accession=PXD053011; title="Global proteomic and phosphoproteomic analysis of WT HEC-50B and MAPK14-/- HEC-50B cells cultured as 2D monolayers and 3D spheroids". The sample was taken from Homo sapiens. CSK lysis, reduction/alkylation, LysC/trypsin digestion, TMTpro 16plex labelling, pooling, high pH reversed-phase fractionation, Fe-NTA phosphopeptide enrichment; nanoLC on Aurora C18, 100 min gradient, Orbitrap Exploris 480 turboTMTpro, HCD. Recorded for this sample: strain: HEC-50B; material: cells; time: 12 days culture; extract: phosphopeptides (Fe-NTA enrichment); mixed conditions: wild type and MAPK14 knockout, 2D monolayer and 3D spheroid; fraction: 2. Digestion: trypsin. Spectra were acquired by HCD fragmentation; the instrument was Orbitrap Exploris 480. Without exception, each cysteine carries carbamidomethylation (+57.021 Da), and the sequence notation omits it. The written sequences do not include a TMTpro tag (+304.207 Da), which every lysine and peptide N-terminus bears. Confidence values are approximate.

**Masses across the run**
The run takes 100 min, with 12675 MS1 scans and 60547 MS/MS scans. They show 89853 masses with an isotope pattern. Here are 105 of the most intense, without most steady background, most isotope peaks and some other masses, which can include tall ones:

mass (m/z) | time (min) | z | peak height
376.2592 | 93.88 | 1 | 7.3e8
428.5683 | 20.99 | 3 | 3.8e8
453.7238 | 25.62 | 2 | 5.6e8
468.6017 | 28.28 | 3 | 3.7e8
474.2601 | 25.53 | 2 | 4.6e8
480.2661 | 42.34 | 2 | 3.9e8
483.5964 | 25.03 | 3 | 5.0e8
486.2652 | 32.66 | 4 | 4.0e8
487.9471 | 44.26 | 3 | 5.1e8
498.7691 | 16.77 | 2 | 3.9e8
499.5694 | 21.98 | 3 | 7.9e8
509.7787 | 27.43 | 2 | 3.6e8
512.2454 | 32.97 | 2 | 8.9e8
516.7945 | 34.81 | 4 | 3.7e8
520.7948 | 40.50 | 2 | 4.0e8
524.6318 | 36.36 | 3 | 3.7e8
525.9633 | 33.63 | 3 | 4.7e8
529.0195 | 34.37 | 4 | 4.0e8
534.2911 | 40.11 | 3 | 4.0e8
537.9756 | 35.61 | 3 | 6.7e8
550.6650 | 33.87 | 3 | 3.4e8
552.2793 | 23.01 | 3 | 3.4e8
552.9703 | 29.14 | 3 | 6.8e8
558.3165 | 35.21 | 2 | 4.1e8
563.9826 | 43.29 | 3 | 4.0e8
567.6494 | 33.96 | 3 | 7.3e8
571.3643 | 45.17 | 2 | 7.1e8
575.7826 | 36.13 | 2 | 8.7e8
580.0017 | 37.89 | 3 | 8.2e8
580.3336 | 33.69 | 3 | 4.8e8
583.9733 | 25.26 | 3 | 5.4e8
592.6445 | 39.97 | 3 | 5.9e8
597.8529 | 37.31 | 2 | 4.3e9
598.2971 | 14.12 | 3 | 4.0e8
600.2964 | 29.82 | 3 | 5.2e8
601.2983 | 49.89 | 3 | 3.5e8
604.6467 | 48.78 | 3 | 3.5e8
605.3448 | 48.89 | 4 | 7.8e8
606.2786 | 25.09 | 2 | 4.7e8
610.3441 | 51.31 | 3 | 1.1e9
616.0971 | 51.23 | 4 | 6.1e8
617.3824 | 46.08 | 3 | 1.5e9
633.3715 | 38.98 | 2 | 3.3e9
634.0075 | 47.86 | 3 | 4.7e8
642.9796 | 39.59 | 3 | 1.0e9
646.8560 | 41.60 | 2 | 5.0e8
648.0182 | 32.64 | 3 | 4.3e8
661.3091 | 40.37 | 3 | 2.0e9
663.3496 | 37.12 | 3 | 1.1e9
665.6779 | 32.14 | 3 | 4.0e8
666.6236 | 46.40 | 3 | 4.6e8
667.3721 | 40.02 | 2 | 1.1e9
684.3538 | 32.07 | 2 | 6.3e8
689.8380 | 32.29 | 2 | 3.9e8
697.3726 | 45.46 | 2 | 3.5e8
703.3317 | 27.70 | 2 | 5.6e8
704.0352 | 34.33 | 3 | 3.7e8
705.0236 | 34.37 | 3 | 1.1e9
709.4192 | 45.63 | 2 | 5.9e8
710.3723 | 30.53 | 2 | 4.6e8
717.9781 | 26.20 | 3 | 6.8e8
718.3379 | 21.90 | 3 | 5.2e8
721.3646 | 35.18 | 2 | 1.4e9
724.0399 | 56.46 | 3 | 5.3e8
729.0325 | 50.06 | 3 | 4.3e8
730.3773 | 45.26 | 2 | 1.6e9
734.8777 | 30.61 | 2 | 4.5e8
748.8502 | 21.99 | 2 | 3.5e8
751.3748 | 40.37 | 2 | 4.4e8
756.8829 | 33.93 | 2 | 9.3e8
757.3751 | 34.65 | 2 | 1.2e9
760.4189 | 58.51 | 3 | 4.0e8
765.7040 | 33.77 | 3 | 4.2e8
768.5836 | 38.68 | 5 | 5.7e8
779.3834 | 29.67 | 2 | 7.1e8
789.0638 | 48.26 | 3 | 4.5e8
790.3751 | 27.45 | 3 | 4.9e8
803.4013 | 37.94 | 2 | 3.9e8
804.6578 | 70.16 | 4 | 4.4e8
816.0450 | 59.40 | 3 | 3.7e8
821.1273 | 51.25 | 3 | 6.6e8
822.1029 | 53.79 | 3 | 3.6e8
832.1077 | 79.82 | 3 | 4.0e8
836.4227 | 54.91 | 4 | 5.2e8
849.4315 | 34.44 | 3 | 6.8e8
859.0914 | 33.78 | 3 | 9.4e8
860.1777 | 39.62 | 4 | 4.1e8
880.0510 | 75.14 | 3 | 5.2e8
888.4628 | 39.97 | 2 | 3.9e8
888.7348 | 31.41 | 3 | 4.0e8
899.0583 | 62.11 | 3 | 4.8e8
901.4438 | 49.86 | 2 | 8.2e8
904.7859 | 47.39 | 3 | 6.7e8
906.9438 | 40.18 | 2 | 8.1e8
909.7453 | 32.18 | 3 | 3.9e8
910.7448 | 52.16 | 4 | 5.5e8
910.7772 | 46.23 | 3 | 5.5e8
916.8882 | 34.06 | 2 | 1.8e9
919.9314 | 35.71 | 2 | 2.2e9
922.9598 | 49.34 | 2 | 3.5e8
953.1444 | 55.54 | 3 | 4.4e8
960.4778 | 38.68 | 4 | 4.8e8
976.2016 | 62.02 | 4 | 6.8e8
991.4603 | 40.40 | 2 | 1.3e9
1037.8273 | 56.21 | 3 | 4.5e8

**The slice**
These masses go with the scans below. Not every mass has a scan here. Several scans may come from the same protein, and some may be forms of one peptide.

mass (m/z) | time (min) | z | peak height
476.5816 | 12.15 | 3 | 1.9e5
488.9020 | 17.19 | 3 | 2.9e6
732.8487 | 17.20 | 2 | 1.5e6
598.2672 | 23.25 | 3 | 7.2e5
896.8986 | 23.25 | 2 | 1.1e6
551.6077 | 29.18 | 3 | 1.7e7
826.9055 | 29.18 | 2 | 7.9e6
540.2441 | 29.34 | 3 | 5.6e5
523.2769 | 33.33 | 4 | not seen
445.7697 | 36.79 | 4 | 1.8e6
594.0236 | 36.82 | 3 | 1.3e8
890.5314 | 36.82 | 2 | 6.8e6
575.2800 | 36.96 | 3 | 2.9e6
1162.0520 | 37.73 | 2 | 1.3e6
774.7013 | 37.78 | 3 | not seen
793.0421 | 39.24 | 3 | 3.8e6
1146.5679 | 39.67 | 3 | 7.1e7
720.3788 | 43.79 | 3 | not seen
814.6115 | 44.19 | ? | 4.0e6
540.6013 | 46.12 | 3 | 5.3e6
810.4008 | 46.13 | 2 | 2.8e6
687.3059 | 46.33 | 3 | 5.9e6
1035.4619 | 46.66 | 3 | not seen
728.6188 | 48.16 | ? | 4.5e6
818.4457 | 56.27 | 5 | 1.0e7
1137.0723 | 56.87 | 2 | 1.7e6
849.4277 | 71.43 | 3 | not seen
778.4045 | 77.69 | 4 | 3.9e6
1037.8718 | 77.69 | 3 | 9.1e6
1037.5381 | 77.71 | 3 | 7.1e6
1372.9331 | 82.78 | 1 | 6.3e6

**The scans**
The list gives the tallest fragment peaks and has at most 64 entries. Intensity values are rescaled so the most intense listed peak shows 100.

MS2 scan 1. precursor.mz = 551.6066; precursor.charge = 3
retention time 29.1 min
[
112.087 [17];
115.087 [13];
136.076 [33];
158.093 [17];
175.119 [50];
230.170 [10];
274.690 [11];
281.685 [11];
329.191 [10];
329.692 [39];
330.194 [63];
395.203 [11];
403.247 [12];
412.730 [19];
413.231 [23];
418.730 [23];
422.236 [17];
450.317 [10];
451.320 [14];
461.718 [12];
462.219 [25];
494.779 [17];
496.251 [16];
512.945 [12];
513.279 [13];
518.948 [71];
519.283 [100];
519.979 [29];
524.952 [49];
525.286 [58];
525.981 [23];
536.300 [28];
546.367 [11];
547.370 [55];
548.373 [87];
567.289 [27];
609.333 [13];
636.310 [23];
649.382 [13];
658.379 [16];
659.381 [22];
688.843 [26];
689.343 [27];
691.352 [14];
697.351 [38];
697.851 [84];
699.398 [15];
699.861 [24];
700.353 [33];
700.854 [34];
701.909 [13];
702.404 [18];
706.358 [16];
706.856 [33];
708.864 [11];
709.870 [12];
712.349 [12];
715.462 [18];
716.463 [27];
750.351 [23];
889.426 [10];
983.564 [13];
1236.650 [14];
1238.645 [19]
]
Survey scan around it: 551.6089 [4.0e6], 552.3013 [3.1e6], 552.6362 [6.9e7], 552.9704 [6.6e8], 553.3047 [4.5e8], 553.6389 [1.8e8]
Annotation:
y1 +R	175.119
y3 +GY	395.203
y4 +T	496.251
y5 +A	567.289
b3 +SSG	536.300
b4 +L	649.382
b5²⁺ +R	403.247
y1-NH3	158.093
y6-H3PO4	636.310
y7-H3PO4	750.351
b7-H3PO4²⁺	494.779
b10-H3PO4²⁺	609.333
precursor-H3PO4³⁺	518.948
Imm-R-NH3	112.087
Imm-Y	136.076
precursor-H3PO4³⁺ 13C	519.283
Best match: SSGLRNS[Phospho]ATGYR
How sure: near certain, 99%
Source protein: Leucyl-cystinyl aminopeptidase (LNPEP, Q9UIQ6)

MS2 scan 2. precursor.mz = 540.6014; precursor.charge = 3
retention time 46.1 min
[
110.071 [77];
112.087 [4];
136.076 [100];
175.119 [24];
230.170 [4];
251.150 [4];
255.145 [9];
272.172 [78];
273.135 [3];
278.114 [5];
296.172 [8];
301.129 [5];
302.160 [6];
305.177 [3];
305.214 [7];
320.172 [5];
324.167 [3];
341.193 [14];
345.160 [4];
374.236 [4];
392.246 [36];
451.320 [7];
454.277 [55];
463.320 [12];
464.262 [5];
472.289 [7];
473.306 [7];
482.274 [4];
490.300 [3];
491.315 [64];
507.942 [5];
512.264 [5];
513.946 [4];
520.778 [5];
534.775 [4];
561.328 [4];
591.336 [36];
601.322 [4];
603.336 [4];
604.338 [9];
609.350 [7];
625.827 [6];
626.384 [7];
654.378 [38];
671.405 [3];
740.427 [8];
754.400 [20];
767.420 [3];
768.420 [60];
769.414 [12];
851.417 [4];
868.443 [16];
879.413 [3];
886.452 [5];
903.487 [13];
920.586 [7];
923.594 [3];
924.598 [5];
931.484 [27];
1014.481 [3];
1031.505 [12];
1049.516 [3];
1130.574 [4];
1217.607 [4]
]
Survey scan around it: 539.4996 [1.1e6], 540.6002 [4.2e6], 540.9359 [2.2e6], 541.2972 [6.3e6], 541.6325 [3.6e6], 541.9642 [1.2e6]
Annotation:
y1 +R	175.119
y2 +P	272.172
y5²⁺ +HLS[Phospho]	345.160
b1 +S	392.246
b2 +V	491.315
b3 +Y	654.378
b4 +N	768.420
b5 +Y	931.484
b6²⁺ +H	534.775
y2-NH3	255.145
y3-H3PO4	341.193
y4-H3PO4	454.277
y5-H3PO4	591.336
y5-H3PO4²⁺	296.172
y6-H3PO4	754.400
y7-H3PO4	868.443
y8-H3PO4	1031.505
y9-H3PO4	1130.574
b2-H2O	473.306
b8-H3PO4²⁺	625.827
a2	463.320
a3	626.384
a4	740.427
a5	903.487
precursor-H3PO4³⁺	507.942
internal HL	251.150
internal YH-CO	273.135
internal YN	278.114
internal YH	301.129
Imm-H	110.071
Imm-R-NH3	112.087
Imm-Y	136.076
intact tag	305.214
Best match: SVYNYHLS[Phospho]PR
How sure: near certain, 99%
Source protein: ETS domain-containing transcription factor ERF (ERF, P50548)

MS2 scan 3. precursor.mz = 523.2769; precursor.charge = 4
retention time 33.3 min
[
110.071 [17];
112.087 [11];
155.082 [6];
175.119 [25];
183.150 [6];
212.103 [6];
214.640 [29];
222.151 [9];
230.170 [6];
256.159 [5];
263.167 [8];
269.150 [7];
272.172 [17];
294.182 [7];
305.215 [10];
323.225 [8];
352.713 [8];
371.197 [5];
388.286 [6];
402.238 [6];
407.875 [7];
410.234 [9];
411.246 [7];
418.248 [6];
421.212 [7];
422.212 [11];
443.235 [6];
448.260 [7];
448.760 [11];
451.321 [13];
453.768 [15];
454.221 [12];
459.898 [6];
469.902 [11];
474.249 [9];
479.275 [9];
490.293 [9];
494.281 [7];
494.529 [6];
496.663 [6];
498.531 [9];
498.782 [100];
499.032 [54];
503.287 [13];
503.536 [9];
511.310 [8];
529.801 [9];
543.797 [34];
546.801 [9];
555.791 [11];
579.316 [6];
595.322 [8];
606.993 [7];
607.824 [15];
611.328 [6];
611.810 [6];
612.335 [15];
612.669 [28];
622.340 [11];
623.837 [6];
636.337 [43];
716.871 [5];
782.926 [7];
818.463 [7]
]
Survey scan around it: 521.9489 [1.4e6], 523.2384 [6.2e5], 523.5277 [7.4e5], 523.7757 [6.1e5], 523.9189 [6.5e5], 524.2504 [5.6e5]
Annotation:
y1 +R	175.119
y3²⁺ +PR	214.640
b5²⁺	402.238
b7²⁺ +PG	479.275
b8²⁺ +E	543.797
b9²⁺ +A	579.316
b10²⁺ +G	607.824
b11²⁺ +G	636.337
y3-NH3	411.246
y4-H3PO4	511.310
y4-H3PO4²⁺	256.159
y8-H3PO4²⁺	418.248
y9-H3PO4²⁺	453.768
y11-H3PO4²⁺	546.801
y12-H3PO4²⁺	595.322
y13-H3PO4²⁺	623.837
y15-H3PO4²⁺	716.871
b14-H3PO4²⁺	782.926
precursor-H3PO4⁴⁺	498.782
internal GP	155.082
internal GPG	212.103
Imm-R-NH3	112.087
intact tag	305.215
precursor-H3PO4⁴⁺ 13C	499.032
Best match: VRGEGPGEAGGPLT[Phospho]PRR
How sure: near certain, 99%
Source protein: ETS domain-containing transcription factor ERF (ERF, P50548)

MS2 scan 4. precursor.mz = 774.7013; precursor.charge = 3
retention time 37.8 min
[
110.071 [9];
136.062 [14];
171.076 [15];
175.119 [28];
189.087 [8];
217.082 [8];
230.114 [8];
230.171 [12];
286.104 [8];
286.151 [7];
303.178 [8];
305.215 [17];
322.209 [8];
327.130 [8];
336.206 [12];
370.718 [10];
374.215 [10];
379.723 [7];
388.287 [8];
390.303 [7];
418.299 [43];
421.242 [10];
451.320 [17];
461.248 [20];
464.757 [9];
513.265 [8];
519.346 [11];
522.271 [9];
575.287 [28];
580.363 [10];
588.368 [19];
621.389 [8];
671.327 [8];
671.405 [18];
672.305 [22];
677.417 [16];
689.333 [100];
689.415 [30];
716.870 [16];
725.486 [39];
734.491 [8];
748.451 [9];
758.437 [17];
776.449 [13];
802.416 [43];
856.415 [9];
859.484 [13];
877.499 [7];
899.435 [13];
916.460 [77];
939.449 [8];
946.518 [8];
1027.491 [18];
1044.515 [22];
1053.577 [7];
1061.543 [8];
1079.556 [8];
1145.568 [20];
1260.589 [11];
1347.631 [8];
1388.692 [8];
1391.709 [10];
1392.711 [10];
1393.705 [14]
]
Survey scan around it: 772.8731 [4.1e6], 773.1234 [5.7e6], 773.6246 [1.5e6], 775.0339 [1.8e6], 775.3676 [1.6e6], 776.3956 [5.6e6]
Annotation:
y1 +R	175.119
y2 +Q	303.178
y3 +A	374.215
y4 +S	461.248
y5 +N	575.287
y6 +N	689.333
y7 +I	802.416
y8 +N	916.460
y9 +Q	1044.515
y10 +T	1145.568
y11 +D	1260.589
y12 +S	1347.631
b1 +L	418.299
b2 +T	519.346
y2-NH3	286.151
y6-H2O	671.327
y6-NH3	672.305
y8-NH3	899.435
y9-NH3	1027.491
b3-H3PO4	588.368
b4-H3PO4	689.415
b5-H3PO4	776.449
b5-H2O	856.415
b6-H3PO4	877.499
b8-H3PO4	1079.556
a1	390.303
internal TS-H2O	171.076
internal TS	189.087
internal DT	217.082
internal TQ	230.114
intact tag	305.215
Best match: LTS[Phospho]TSTSDTQNINNSAQR
How sure: likely, 70%
Alternatives: LTSTS[Phospho]TSDTQNINNSAQR [long shot, 15%]; LTST[Phospho]STSDTQNINNSAQR [long shot, 10%]
Source protein: Fibroblast growth factor receptor substrate 2 (FRS2, Q8WU20)

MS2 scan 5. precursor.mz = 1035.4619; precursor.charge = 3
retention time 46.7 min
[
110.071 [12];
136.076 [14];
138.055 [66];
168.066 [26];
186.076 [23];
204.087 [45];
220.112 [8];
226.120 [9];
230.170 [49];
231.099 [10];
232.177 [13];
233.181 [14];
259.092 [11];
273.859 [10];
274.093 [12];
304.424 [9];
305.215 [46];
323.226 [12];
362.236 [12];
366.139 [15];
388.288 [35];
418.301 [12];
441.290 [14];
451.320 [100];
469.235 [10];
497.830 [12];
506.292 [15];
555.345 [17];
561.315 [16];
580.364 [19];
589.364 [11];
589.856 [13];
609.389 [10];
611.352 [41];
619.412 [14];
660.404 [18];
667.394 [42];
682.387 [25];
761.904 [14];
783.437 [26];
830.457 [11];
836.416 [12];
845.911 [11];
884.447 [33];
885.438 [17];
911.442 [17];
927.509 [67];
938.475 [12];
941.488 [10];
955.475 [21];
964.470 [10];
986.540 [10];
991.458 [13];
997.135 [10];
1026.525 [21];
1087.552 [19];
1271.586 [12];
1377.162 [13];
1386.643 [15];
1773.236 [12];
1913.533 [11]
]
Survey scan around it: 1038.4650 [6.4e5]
Annotation:
y1 +K	451.320
y2 +E	580.364
y3 +S	667.394
y4 +Y	830.457
y5 +P	927.509
b3²⁺ +KGS	441.290
b4²⁺ +L	497.830
b5²⁺ +D	555.345
y8-H3PO4	1271.586
b6-H3PO4²⁺	589.856
b9-H3PO4²⁺	761.904
Imm-Y	136.076
intact tag	305.215
Best match: KGSLDS[Phospho]DNDDS[Phospho]DCPYSEK
How sure: near certain, 99%
Source protein: Electrogenic sodium bicarbonate cotransporter 1 (SLC4A4, Q9Y6R1)

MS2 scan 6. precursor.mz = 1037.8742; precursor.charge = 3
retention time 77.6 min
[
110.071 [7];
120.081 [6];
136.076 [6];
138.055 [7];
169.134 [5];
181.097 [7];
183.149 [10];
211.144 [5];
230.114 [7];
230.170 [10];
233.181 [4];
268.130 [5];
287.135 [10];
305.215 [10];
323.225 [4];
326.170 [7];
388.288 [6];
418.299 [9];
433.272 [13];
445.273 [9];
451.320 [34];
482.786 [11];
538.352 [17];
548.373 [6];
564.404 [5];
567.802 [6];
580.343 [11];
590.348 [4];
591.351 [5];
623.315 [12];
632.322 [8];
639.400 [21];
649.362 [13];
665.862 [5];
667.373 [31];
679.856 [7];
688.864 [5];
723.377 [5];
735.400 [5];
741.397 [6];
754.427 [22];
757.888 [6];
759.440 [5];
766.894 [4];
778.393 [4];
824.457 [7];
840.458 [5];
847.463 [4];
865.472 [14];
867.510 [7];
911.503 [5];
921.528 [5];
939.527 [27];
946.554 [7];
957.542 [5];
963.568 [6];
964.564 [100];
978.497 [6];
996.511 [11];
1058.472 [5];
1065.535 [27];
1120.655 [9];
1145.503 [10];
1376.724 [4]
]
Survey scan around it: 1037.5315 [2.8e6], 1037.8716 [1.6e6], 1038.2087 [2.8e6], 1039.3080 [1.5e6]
Annotation:
y1 +K	451.320
y2 +S	538.352
y3 +T	639.400
y4 +D	754.427
y5 +L	867.510
y6 +P	964.564
y6²⁺	482.786
y8 +GV	1120.655
b1 +Q	433.272
b2 +F	580.343
b3 +S	667.373
b5 +PT	865.472
b6 +M	996.511
y6-H2O	946.554
b3-H2O	649.362
b5-H2O	847.463
b6-H2O	978.497
b7-H3PO4	1065.535
b7-H2O	1145.503
b10-H3PO4	1376.724
internal PL-CO	183.149
internal PL	211.144
internal TQ	230.114
internal TQG	287.135
internal PLD	326.170
Imm-F	120.081
intact tag	305.215
Best match: QFSPTMS[Phospho]PTLSSITQGVPLDTSK via the M+1 peak
How sure: near certain, 98%
Source protein: CREB-regulated transcription coactivator 2 (CRTC2, Q53ET0)

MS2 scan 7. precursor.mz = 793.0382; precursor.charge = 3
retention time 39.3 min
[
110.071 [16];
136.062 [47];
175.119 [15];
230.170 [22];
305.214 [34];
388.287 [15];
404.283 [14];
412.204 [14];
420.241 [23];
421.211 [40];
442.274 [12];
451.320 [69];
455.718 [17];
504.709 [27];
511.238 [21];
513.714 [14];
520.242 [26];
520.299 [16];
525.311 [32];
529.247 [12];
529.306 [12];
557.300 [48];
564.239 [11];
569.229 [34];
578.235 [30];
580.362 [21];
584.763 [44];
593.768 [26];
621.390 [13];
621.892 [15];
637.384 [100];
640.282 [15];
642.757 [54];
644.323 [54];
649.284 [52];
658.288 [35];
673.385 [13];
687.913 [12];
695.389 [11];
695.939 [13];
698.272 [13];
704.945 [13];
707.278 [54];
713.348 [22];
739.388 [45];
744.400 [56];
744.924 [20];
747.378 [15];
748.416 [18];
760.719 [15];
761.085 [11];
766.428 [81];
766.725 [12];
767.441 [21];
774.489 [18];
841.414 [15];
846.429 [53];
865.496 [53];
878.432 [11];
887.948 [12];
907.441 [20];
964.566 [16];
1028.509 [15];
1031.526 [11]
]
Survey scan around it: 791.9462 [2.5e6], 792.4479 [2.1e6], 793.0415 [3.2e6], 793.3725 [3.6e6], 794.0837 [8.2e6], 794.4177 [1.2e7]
Annotation:
y1 +K	451.320
y2 +E	580.362
y3 +G	637.384
y4 +E	766.428
y5 +V	865.496
y6 +V	964.566
b1 +D	420.241
b2 +H	557.300
b6²⁺	513.714
b7²⁺ +E	578.235
b8²⁺ +E	642.757
b9²⁺ +E	707.278
y4-H2O	748.416
b4-H3PO4	713.348
b5-H3PO4	841.414
b5-H3PO4²⁺	421.211
b6-H2O²⁺	504.709
b7-H3PO4²⁺	529.247
b7-H2O²⁺	569.229
b8-H3PO4²⁺	593.768
b9-H3PO4²⁺	658.288
b9-H2O²⁺	698.272
a2	529.306
Imm-H	110.071
intact tag	305.214
Best match: DHSS[Phospho]QSEEEVVEGEK
How sure: likely, 70%
Alternatives: DHS[Phospho]SQSEEEVVEGEK [long shot, 20%]; DHSSQS[Phospho]EEEVVEGEK [long shot, 5%]
Source protein: BCL2/adenovirus E1B 19 kDa protein-interacting protein 3-like (BNIP3L, O60238)

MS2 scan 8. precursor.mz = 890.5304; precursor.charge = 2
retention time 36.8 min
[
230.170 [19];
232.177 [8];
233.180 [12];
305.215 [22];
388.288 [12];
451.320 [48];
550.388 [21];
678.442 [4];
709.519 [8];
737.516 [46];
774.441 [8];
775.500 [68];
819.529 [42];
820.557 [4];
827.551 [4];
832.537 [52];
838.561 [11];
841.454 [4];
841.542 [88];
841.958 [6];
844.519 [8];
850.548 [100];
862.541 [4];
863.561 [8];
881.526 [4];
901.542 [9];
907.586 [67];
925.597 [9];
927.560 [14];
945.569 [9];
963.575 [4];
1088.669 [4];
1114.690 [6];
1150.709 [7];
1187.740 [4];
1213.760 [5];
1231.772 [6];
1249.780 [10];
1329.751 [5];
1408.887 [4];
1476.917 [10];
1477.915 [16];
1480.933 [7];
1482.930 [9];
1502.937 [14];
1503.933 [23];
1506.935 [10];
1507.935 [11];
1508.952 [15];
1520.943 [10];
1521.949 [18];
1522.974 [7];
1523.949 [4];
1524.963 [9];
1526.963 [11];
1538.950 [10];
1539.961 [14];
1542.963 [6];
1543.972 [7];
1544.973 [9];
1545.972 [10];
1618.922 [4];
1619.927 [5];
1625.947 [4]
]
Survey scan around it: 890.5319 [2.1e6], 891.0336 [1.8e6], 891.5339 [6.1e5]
Annotation:
y1 +K	451.320
y2 +V	550.388
y3 +Q	678.442
y4 +P	775.500
b1 +K	737.516
b2 +T	838.561
b6	1329.751
y5-H3PO4	844.519
y6-H3PO4	945.569
b2-H2O	820.557
b3-H3PO4	907.586
b6-H3PO4	1231.772
a1	709.519
precursor-H3PO4²⁺	841.542
precursor-H2O²⁺	881.526
intact tag	305.215
Best match: KTS[Phospho]PQVK
How sure: near certain, 99%
Source protein: Uncharacterized protein NKAPD1 (NKAPD1, Q6ZUT1)

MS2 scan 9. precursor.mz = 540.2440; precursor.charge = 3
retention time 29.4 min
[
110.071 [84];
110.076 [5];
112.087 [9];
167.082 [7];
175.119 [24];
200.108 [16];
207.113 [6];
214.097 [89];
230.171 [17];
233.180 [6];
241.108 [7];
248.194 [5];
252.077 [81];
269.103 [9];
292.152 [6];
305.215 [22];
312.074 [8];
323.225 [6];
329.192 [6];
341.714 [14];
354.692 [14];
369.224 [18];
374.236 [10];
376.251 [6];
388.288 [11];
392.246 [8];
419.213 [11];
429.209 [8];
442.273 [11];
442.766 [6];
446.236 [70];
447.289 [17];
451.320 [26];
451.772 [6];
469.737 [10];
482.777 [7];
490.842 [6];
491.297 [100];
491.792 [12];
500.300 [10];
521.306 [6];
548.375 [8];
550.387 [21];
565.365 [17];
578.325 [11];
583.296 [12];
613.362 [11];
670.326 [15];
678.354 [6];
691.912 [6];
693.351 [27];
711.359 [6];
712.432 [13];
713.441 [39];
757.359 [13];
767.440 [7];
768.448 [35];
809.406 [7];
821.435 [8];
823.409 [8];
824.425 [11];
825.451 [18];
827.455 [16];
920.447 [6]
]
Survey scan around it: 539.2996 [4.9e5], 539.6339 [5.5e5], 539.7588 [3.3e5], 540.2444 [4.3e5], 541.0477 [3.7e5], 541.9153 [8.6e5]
Annotation:
y1 +R	175.119
y4 +PSS	446.236
y5 +H	583.296
y5²⁺	292.152
y6 +S	670.326
y7 +S	757.359
y4-NH3	429.209
b2-H3PO4	521.306
b3-H3PO4	578.325
b4-H3PO4	693.351
Imm-H	110.071
Imm-R-NH3	112.087
intact tag	305.215
Best match: S[Phospho]FGDASSHPSSR
How sure: very likely, 95%
Source protein: Fibroblast growth factor receptor substrate 2 (FRS2, Q8WU20)

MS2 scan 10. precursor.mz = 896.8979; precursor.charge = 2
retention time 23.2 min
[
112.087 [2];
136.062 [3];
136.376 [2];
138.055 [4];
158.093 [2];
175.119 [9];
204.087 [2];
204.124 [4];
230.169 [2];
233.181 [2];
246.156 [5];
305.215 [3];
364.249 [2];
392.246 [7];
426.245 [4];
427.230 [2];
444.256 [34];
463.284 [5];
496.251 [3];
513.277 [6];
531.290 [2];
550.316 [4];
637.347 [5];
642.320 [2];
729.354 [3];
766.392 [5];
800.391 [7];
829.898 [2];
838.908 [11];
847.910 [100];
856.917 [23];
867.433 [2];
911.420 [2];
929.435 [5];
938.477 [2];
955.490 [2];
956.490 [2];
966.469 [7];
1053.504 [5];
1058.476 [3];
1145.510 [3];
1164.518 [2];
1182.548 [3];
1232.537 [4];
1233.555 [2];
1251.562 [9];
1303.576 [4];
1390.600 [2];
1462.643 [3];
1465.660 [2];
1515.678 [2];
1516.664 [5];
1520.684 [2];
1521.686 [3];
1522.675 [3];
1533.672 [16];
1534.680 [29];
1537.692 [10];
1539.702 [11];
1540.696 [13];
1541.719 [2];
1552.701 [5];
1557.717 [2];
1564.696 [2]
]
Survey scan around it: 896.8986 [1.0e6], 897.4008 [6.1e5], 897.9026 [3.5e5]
Annotation:
y1 +R	175.119
y2 +A	246.156
y4 +PT	444.256
b1 +S	392.246
b2 +A	463.284
b3 +S	550.316
b4 +S	637.347
b5 +E	766.392
b7 +EA	966.469
b8 +S	1053.504
b9 +E	1182.548
y1-NH3	158.093
y4-H2O	426.245
y4-NH3	427.230
y5-H3PO4	513.277
y6-H3PO4	642.320
y7-H3PO4	729.354
y8-H3PO4	800.391
y9-H3PO4	929.435
y10-H3PO4	1058.476
y11-H3PO4	1145.510
y12-H3PO4	1232.537
y13-H3PO4	1303.576
b10-H3PO4	1251.562
a1	364.249
a7	938.477
precursor-H3PO4²⁺	847.910
Imm-R-NH3	112.087
intact tag	305.215
Best match: SASSEEASES[Phospho]PTAR
How sure: near certain, 99%
Source protein: BCL-6 corepressor-like protein 1 (BCORL1, Q5H9F3)

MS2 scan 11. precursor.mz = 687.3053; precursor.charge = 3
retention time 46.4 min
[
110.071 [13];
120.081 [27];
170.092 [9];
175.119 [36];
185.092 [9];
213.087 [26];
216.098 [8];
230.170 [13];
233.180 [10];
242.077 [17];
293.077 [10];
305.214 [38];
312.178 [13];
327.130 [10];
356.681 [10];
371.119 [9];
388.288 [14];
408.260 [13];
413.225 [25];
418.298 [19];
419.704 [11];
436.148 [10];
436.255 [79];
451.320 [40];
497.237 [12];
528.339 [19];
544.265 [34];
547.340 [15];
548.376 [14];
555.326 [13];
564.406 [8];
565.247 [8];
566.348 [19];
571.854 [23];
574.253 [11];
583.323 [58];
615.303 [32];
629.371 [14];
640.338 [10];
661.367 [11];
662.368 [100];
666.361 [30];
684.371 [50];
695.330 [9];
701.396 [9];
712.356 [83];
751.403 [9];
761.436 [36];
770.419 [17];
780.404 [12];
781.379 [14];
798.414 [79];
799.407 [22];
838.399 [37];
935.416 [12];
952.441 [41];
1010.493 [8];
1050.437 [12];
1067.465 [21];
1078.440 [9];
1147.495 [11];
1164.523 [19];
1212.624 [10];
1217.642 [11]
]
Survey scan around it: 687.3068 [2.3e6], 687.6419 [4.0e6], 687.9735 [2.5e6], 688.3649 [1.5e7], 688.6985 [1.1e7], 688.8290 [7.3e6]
Annotation:
y1 +R	175.119
y2 +H	312.178
y3 +T	413.225
y4 +M	544.265
y5 +A	615.303
y6 +P	712.356
y6²⁺	356.681
b1 +M	436.255
b2 +F	583.323
b3 +T	684.371
b4 +N	798.414
b6 +PD	1010.493
y6-NH3	695.330
y8-H3PO4	838.399
y8-H3PO4²⁺	419.704
y9-H3PO4	952.441
y10-H3PO4	1067.465
b3-H2O	666.361
b4-H2O	780.404
b4-NH3	781.379
b8-NH3	1164.523
a1	408.260
a2	555.326
a4	770.419
internal PD-CO	185.092
internal PD	213.087
internal TN	216.098
internal NPD	327.130
Imm-H	110.071
Imm-F	120.081
intact tag	305.214
Best match: MFTNPDNGS[Phospho]PAMTHR
How sure: near certain, 99%
Source protein: Electrogenic sodium bicarbonate cotransporter 1 (SLC4A4, Q9Y6R1)

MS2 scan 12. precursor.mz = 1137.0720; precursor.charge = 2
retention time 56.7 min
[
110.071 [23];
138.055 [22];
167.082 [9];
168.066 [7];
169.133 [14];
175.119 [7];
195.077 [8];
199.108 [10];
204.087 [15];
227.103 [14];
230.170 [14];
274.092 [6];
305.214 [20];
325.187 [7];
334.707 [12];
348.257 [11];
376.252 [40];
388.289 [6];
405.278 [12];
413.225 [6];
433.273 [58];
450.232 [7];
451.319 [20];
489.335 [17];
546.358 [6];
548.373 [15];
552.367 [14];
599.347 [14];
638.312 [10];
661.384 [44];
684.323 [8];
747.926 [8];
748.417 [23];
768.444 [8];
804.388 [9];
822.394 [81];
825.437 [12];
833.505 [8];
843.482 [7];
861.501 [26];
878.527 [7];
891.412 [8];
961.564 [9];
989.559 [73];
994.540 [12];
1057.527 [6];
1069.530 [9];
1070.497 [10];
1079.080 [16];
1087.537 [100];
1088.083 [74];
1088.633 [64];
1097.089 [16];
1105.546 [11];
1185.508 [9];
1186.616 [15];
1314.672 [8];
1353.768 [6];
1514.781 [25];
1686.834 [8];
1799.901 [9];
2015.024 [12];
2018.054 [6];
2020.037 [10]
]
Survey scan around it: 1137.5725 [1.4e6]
Annotation:
y1 +R	175.119
y4 +TSS	450.232
y6 +ST	638.312
y8 +PS	822.394
y11 +PVS[Phospho]	1185.508
b1 +A	376.252
b2 +L	489.335
b3 +G	546.358
b4 +D	661.384
b5 +S	748.417
b6 +L	861.501
b7 +Q	989.559
b8 +V	1088.633
y8-H2O	804.388
y9-H3PO4	891.412
y11-H3PO4	1087.537
y12-H3PO4	1186.616
y13-H3PO4	1314.672
y15-H3PO4	1514.781
y17-H3PO4	1686.834
y18-H3PO4	1799.901
b6-H2O	843.482
b11-H3PO4	1353.768
a1	348.257
a6	833.505
a7	961.564
precursor-H3PO4²⁺	1088.083
internal QVP	325.187
intact tag	305.214
Best match: ALGDSLQVPVS[Phospho]PSSTTSSR
How sure: near certain, 99%
Source protein: PALM2-AKAP2 fusion protein (PALM2AKAP2, Q9Y2D5)

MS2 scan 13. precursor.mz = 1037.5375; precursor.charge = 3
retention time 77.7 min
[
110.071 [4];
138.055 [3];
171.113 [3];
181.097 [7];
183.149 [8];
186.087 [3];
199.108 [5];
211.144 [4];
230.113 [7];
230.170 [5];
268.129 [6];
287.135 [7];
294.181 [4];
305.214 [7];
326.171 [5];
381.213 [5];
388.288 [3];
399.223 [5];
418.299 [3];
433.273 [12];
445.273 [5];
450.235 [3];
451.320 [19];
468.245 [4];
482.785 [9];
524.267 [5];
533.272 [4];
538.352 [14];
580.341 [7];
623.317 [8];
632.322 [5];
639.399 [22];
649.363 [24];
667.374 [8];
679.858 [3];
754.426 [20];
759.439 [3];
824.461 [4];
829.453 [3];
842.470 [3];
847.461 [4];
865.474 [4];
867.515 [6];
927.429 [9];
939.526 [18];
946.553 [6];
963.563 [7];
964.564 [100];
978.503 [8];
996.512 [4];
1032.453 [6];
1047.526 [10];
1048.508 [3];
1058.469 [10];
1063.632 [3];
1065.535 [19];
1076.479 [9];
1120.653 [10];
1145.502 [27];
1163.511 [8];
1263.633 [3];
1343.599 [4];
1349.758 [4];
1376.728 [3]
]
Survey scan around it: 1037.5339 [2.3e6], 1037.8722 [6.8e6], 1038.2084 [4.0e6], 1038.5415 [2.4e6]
Annotation:
y1 +K	451.320
y2 +S	538.352
y3 +T	639.399
y4 +D	754.426
y5 +L	867.515
y6 +P	964.564
y6²⁺	482.785
y7 +V	1063.632
y8 +G	1120.653
y10 +TQ	1349.758
b1 +Q	433.273
b2 +F	580.341
b6	1076.479
b7 +S	1163.511
y6-H2O	946.553
b3-H3PO4	649.363
b5-H3PO4	847.461
b5-H2O	927.429
b6-H3PO4	978.503
b6-H2O	1058.469
b7-H3PO4	1065.535
b7-H2O	1145.502
b9-H3PO4	1263.633
b9-H2O	1343.599
b10-H3PO4	1376.728
internal PT-CO	171.113
internal PT-H2O	181.097
internal PL-CO	183.149
internal QG	186.087
internal PT	199.108
internal PL	211.144
internal TQ	230.113
internal TQG	287.135
internal PLD	326.171
internal SPTL	399.223
intact tag	305.214
Best match: QFS[Phospho]PTMSPTLSSITQGVPLDTSK
How sure: very likely, 90%
Alternatives: QFSPTMS[Phospho]PTLSSITQGVPLDTSK [long shot, 5%]
Source protein: CREB-regulated transcription coactivator 2 (CRTC2, Q53ET0)

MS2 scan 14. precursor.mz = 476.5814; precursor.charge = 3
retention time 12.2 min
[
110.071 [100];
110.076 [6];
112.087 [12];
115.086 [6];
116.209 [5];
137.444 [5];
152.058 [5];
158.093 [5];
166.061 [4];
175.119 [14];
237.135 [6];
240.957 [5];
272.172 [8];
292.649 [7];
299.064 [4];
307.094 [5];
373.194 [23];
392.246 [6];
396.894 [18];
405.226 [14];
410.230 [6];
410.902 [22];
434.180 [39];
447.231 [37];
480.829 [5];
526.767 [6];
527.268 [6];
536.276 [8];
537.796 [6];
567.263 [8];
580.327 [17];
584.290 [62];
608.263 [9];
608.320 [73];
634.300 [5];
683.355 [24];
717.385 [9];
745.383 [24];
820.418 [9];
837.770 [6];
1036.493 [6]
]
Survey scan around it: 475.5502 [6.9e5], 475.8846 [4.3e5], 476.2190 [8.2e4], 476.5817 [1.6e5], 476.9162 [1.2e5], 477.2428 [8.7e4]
Annotation:
y1 +R	175.119
y4 +SQG	447.231
y5 +H	584.290
y5²⁺	292.649
y6 +V	683.355
y7 +H	820.418
y9 +SE	1036.493
b1 +S	392.246
b3 +SE	608.320
b4 +H	745.383
b4²⁺	373.194
y1-NH3	158.093
y5-NH3	567.263
a3	580.327
a4	717.385
internal HV	237.135
Imm-H	110.071
Imm-R-NH3	112.087
Best match: SSEHVHSQGR
How sure: near certain, 99%
Source protein: ER membrane protein complex subunit 1 (EMC1, Q8N766)

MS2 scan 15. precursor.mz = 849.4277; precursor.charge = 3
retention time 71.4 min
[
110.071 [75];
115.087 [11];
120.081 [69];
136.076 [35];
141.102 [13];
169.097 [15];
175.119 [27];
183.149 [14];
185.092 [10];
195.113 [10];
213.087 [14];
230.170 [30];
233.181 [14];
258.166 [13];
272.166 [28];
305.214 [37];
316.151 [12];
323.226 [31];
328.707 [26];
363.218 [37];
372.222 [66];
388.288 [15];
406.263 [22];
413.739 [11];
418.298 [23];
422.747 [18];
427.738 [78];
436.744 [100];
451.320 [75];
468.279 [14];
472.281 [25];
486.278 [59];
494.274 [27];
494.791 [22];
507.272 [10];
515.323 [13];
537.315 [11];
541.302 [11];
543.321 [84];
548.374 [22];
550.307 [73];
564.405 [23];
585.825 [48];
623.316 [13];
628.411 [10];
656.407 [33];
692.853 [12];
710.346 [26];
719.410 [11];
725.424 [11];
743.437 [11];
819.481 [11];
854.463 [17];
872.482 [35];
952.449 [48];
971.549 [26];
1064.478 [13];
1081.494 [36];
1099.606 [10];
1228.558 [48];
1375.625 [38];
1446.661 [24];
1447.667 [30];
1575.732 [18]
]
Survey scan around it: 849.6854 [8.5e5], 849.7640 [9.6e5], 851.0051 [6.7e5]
Annotation:
y1 +R	175.119
y4 +ATF	494.274
y5 +E	623.316
y6 +S	710.346
y8 +NQ	952.449
y9 +E	1081.494
y10 +F	1228.558
y11 +F	1375.625
y12 +A	1446.661
b1 +T	406.263
b2 +H	543.321
b2²⁺	272.166
b3 +L	656.407
b3²⁺	328.707
b4 +S	743.437
b4²⁺	372.222
b5 +E	872.482
b5²⁺	436.744
b6 +V	971.549
b6²⁺	486.278
b7 +Q	1099.606
b7²⁺	550.307
b8²⁺ +A	585.825
b4-H2O	725.424
b4-H2O²⁺	363.218
b5-H2O	854.463
b5-H2O²⁺	427.738
b7-H2O²⁺	541.302
a2	515.323
a3	628.411
internal SEV	316.151
Imm-H	110.071
Imm-F	120.081
intact tag	305.214
y12 13C	1447.667
Best match: THLSEVQAFFENQSEATFR via the M+1 peak
How sure: near certain, 99%
Source protein: Leucyl-cystinyl aminopeptidase (LNPEP, Q9UIQ6)

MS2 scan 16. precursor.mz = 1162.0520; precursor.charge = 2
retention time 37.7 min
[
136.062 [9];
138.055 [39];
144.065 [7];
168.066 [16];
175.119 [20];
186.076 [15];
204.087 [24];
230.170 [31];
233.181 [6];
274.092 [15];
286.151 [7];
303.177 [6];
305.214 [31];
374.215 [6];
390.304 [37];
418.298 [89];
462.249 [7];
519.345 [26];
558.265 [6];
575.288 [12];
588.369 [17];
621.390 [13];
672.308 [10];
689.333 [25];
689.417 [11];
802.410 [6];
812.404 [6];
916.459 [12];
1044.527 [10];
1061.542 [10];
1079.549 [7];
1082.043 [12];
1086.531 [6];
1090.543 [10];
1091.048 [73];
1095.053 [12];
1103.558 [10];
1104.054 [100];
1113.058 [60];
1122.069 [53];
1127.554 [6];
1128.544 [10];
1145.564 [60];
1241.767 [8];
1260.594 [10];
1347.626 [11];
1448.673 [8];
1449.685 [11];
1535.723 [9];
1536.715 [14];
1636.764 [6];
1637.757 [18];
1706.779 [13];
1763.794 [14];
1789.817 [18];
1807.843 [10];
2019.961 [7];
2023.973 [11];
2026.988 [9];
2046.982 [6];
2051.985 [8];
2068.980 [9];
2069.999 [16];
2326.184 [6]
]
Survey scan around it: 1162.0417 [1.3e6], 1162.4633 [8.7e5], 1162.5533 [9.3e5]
Annotation:
y1 +R	175.119
y2 +Q	303.177
y3 +A	374.215
y5 +NS	575.288
y6 +N	689.333
y7 +I	802.410
y8 +N	916.459
y9 +Q	1044.527
y10 +T	1145.564
y11 +D	1260.594
y12 +S	1347.626
y13 +T	1448.673
y15 +TS	1636.764
b1 +L	418.298
b2 +T	519.345
y2-NH3	286.151
y5-NH3	558.265
y6-NH3	672.308
y10-H2O	1127.554
y10-NH3	1128.544
b3-H3PO4	588.369
b4-H3PO4	689.417
b8-H3PO4	1079.549
a1	390.304
intact tag	305.214
y13 13C	1449.685
y15 13C	1637.757
Best match: LTS[Phospho]TSTSDTQNINNSAQR via the M+1 peak
How sure: very likely, 90%
Alternatives: LTST[Phospho]STSDTQNINNSAQR via the M+1 peak [long shot, 5%]
Source protein: Fibroblast growth factor receptor substrate 2 (FRS2, Q8WU20)

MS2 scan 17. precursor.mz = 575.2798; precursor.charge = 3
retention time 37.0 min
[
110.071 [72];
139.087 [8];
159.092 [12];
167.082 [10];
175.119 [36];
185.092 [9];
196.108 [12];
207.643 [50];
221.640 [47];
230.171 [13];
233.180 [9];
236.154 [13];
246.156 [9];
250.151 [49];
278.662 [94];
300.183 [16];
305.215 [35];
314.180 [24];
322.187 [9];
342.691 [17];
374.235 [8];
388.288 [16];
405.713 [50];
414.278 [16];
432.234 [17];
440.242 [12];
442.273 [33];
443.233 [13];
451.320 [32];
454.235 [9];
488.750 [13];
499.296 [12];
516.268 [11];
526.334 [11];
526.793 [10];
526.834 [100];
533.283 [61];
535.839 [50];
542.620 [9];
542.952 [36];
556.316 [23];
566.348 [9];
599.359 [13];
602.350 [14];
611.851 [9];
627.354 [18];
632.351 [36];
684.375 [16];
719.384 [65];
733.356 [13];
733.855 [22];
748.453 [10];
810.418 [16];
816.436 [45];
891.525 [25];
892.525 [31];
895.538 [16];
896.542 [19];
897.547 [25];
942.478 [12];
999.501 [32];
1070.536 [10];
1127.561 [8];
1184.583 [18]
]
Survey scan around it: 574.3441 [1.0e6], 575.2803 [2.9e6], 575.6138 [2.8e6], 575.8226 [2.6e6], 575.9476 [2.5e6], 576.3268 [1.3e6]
Annotation:
y1 +R	175.119
y2 +A	246.156
y3 +W	432.234
y4 +T	533.283
y5 +V	632.351
y6 +S	719.384
y7 +P	816.436
b1 +H	442.273
b1²⁺	221.640
b2 +G	499.296
b2²⁺	250.151
b3 +G	556.316
b3²⁺	278.662
b4 +A	627.354
b4²⁺	314.180
b5 +G	684.375
b5²⁺	342.691
y8-H3PO4²⁺	443.233
y9-H3PO4	942.478
y10-H3PO4	999.501
y11-H3PO4	1070.536
y12-H3PO4	1127.561
y13-H3PO4	1184.583
b7-H3PO4	810.418
b7-H3PO4²⁺	405.713
b8-H3PO4²⁺	454.235
a1	414.278
a4	599.359
precursor-H3PO4³⁺	542.620
internal PS-H2O	167.082
internal PS	185.092
Imm-H	110.071
Imm-W	159.092
intact tag	305.215
Best match: HGGAGGS[Phospho]PSVTWAR
How sure: near certain, 99%
Source protein: BRD4-interacting chromatin-remodeling complex-associated protein (BICRA, Q9NZM4)

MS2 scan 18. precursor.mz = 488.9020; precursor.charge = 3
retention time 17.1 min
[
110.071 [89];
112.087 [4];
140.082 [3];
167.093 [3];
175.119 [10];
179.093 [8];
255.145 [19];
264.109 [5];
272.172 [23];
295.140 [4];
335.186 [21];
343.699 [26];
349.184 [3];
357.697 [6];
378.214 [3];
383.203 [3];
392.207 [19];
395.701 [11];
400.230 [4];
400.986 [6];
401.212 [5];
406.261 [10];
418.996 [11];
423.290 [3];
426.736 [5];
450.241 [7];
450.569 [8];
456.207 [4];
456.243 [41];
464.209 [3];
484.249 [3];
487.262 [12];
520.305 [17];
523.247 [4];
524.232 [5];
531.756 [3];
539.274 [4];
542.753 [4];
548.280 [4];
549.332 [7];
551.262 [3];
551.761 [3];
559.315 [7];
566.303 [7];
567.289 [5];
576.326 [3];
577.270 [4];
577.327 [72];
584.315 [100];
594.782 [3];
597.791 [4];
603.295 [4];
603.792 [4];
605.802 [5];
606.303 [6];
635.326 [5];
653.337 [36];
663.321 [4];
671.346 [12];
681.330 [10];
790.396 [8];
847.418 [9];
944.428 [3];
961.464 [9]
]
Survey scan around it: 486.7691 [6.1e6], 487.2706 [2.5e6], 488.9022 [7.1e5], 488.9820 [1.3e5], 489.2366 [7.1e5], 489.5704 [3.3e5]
Annotation:
y1 +R	175.119
y2 +P	272.172
y3 +Q	400.230
y4 +S	487.262
y5 +P	584.315
b1 +T	406.261
b2 +N	520.305
b3 +G	577.327
b4²⁺ +H	357.697
y2-NH3	255.145
y3-NH3	383.203
y5-H2O	566.303
y5-NH3	567.289
y6-H3PO4	653.337
y7-H3PO4	790.396
y7-H3PO4²⁺	395.701
y8-H3PO4	847.418
y9-H3PO4	961.464
b3-H2O	559.315
b4-NH3²⁺	349.184
b5-H3PO4²⁺	392.207
b7-H3PO4²⁺	484.249
b7-H2O²⁺	524.232
b8-H3PO4²⁺	548.280
a3	549.332
precursor-H3PO4³⁺	456.243
Imm-H	110.071
Imm-R-NH3	112.087
Best match: TNGHS[Phospho]PSQPR
How sure: near certain, 99%
Source protein: PALM2-AKAP2 fusion protein (PALM2AKAP2, Q9Y2D5)

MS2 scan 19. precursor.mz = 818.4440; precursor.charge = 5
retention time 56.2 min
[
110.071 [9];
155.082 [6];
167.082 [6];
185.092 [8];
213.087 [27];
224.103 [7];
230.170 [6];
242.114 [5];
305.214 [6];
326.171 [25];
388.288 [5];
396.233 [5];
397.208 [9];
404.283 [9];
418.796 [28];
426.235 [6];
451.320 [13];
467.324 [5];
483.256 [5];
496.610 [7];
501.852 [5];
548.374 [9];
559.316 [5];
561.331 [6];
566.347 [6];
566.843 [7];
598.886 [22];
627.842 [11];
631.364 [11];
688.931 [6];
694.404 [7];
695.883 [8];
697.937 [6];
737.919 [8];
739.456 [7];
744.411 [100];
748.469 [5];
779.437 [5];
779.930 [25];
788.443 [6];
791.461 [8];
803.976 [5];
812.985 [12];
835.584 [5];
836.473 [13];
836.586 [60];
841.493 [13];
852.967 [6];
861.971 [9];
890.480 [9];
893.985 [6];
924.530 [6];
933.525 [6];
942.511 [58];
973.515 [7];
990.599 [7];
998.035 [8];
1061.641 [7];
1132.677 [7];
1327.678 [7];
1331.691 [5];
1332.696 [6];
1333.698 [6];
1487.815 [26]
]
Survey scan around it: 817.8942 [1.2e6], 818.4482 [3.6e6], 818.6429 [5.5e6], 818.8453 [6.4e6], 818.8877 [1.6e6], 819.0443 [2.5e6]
Annotation:
y1 +K	451.320
y2 +P	548.374
y6	990.599
y7 +A	1061.641
y8 +A	1132.677
y8²⁺	566.843
y9²⁺ +E	631.364
y10²⁺ +E	695.883
y11 +P	1487.815
y11²⁺	744.411
y11³⁺	496.610
y12²⁺ +A	779.930
y13²⁺ +L	836.473
y14²⁺ +D	893.985
y15²⁺ +P	942.511
b1 +V	404.283
b2 +K	836.586
b2²⁺	418.796
b3²⁺ +P	467.324
b10²⁺	861.971
b11²⁺ +G	890.480
y16-NH3²⁺	998.035
b6-H3PO4²⁺	598.886
b8-H3PO4²⁺	697.937
b8-H2O²⁺	737.919
b9-H2O²⁺	788.443
b10-H3PO4²⁺	812.985
b10-H2O²⁺	852.967
b11-H3PO4²⁺	841.493
b13-H2O²⁺	973.515
internal GP	155.082
internal PS-H2O	167.082
internal PS	185.092
internal PD	213.087
internal GPS-H2O	224.103
internal GPS	242.114
internal PDL	326.171
internal PDLA	397.208
internal PSLQ	426.235
intact tag	305.214
Best match: VKPPPS[Phospho]PTTEGPSLQPDLAPEEAAGTQRPK
How sure: near certain, 98%
Source protein: PALM2-AKAP2 fusion protein (PALM2AKAP2, Q9Y2D5)

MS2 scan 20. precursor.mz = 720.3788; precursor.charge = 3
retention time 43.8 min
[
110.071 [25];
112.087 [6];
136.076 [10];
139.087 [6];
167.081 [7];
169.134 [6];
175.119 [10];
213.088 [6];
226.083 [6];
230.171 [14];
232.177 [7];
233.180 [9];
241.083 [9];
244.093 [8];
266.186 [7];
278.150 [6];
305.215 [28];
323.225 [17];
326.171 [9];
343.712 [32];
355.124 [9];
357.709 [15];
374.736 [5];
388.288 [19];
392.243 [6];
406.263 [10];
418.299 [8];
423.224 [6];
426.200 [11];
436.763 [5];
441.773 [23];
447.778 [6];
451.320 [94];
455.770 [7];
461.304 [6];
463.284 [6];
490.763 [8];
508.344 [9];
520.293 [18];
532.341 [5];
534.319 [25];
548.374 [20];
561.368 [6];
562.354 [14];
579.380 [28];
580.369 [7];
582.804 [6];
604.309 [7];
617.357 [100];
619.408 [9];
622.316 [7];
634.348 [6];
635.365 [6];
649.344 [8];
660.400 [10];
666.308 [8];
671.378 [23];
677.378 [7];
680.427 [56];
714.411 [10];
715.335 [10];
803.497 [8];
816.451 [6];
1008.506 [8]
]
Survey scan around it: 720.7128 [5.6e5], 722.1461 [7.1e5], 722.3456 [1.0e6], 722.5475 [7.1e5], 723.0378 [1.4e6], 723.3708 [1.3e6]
Annotation:
y1 +K	451.320
y2 +Q	579.380
y3 +T	680.427
b1 +T	406.263
b2 +Q	534.319
b3 +T[Phospho]	715.335
b6 +PPV	1008.506
y2-H2O	561.368
y2-NH3	562.354
b3-H3PO4	617.357
b4-H3PO4	714.411
internal PVE	326.171
internal PPVE	423.224
internal PPVEEN	666.308
intact tag	305.215
Best match: TQT[Phospho]PPVEENVTQK
How sure: near certain, 99%
Source protein: tRNA N(3)-cytidine methyltransferase METTL2B (METTL2B, Q6P1Q9)

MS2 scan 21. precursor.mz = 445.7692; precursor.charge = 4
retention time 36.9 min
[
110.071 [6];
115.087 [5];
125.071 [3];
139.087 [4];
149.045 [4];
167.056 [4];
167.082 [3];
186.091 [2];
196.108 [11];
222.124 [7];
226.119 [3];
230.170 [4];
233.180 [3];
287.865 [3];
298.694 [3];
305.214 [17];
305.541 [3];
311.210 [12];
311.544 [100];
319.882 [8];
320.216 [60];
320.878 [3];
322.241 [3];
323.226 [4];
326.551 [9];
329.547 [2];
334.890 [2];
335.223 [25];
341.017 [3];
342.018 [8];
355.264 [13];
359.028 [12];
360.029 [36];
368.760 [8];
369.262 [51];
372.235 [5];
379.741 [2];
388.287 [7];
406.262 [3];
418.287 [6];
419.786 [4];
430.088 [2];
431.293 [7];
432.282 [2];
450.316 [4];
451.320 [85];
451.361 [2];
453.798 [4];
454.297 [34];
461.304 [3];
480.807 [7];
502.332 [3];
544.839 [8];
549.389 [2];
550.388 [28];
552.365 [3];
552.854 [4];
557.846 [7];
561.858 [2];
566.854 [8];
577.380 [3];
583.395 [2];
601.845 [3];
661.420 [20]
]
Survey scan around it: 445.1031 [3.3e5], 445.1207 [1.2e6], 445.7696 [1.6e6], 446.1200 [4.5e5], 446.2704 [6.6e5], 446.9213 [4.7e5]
Annotation:
y1 +K	451.320
y2 +V	550.388
b1²⁺ +K	369.262
b2²⁺ +T	419.786
y3-NH3	661.420
y4-NH3²⁺	379.741
b3-H3PO4²⁺	454.297
b5-H3PO4²⁺	566.854
intact tag	305.214
Best match: KTS[Phospho]PQVK
How sure: near certain, 98%
Source protein: Uncharacterized protein NKAPD1 (NKAPD1, Q6ZUT1)

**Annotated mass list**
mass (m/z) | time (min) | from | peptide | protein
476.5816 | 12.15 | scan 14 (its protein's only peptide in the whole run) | SSEHVHSQGR | EMC1 (rests on one peptide)
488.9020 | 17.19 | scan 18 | TNGHS[Phospho]PSQPR | PALM2AKAP2
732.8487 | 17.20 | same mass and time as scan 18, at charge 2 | TNGHS[Phospho]PSQPR | PALM2AKAP2
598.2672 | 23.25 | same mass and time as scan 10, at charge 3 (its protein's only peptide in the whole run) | SASSEEASES[Phospho]PTAR | BCORL1 (rests on one peptide)
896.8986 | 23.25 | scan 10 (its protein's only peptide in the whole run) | SASSEEASES[Phospho]PTAR | BCORL1 (rests on one peptide)
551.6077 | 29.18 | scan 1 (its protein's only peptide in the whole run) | SSGLRNS[Phospho]ATGYR | LNPEP (rests on one peptide)
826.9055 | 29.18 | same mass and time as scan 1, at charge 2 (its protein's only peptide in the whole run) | SSGLRNS[Phospho]ATGYR | LNPEP (rests on one peptide)
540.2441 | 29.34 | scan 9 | S[Phospho]FGDASSHPSSR | FRS2
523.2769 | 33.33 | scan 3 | VRGEGPGEAGGPLT[Phospho]PRR | ERF
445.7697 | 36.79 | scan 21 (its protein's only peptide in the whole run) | KTS[Phospho]PQVK | NKAPD1 (rests on one peptide)
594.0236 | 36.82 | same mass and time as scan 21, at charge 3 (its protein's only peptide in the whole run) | KTS[Phospho]PQVK | NKAPD1 (rests on one peptide)
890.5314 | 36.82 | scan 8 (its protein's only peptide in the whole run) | KTS[Phospho]PQVK | NKAPD1 (rests on one peptide)
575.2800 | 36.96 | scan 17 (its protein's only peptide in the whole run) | HGGAGGS[Phospho]PSVTWAR | BICRA (rests on one peptide)
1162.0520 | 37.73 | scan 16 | LTS[Phospho]TSTSDTQNINNSAQR via the M+1 peak (site uncertain) | FRS2
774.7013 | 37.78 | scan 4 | LTS[Phospho]TSTSDTQNINNSAQR (site uncertain) | FRS2
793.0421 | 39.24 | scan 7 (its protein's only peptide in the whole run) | DHSS[Phospho]QSEEEVVEGEK (site uncertain) | BNIP3L (rests on one peptide)
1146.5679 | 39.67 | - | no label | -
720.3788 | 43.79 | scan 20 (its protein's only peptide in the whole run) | TQT[Phospho]PPVEENVTQK | METTL2B (rests on one peptide)
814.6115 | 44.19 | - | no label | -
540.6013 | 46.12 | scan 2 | SVYNYHLS[Phospho]PR | ERF
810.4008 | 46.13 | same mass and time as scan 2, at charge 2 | SVYNYHLS[Phospho]PR | ERF
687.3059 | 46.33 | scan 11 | MFTNPDNGS[Phospho]PAMTHR | SLC4A4
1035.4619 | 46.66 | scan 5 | KGSLDS[Phospho]DNDDS[Phospho]DCPYSEK | SLC4A4
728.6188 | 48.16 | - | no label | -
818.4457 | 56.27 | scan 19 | VKPPPS[Phospho]PTTEGPSLQPDLAPEEAAGTQRPK | PALM2AKAP2
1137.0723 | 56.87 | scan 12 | ALGDSLQVPVS[Phospho]PSSTTSSR | PALM2AKAP2
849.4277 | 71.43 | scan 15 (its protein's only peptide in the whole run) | THLSEVQAFFENQSEATFR via the M+1 peak | LNPEP (rests on one peptide)
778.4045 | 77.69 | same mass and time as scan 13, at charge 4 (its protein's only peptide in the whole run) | QFS[Phospho]PTMSPTLSSITQGVPLDTSK (site uncertain) | CRTC2 (rests on one peptide)
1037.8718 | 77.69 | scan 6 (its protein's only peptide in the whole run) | QFSPTMS[Phospho]PTLSSITQGVPLDTSK via the M+1 peak | CRTC2 (rests on one peptide)
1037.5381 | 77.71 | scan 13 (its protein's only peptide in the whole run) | QFS[Phospho]PTMSPTLSSITQGVPLDTSK (site uncertain) | CRTC2 (rests on one peptide)
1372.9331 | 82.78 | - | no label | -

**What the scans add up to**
- Scans 1 and 15: 2 peptides of Leucyl-cystinyl aminopeptidase (LNPEP, Q9UIQ6). These scans cover residues 85-96 and 978-996 of its 1025 residues.
- Scans 2 and 3: 2 peptides of ETS domain-containing transcription factor ERF (ERF, P50548). These scans cover residues 320-329 and 513-529 of its 548 residues.
- Scans 4, 9 and 16: 2 peptides of Fibroblast growth factor receptor substrate 2 (FRS2, Q8WU20). These scans cover residues 155-166 and 325-342 of its 508 residues.
- Scans 5 and 11: 2 peptides of Electrogenic sodium bicarbonate cotransporter 1 (SLC4A4, Q9Y6R1). These scans cover residues 237-251 and 1024-1041 of its 1079 residues.
- Scans 12, 18 and 19: 3 peptides of PALM2-AKAP2 fusion protein (PALM2AKAP2, Q9Y2D5). These scans cover residues 362-371, 373-391 and 1004-1033 of its 1103 residues.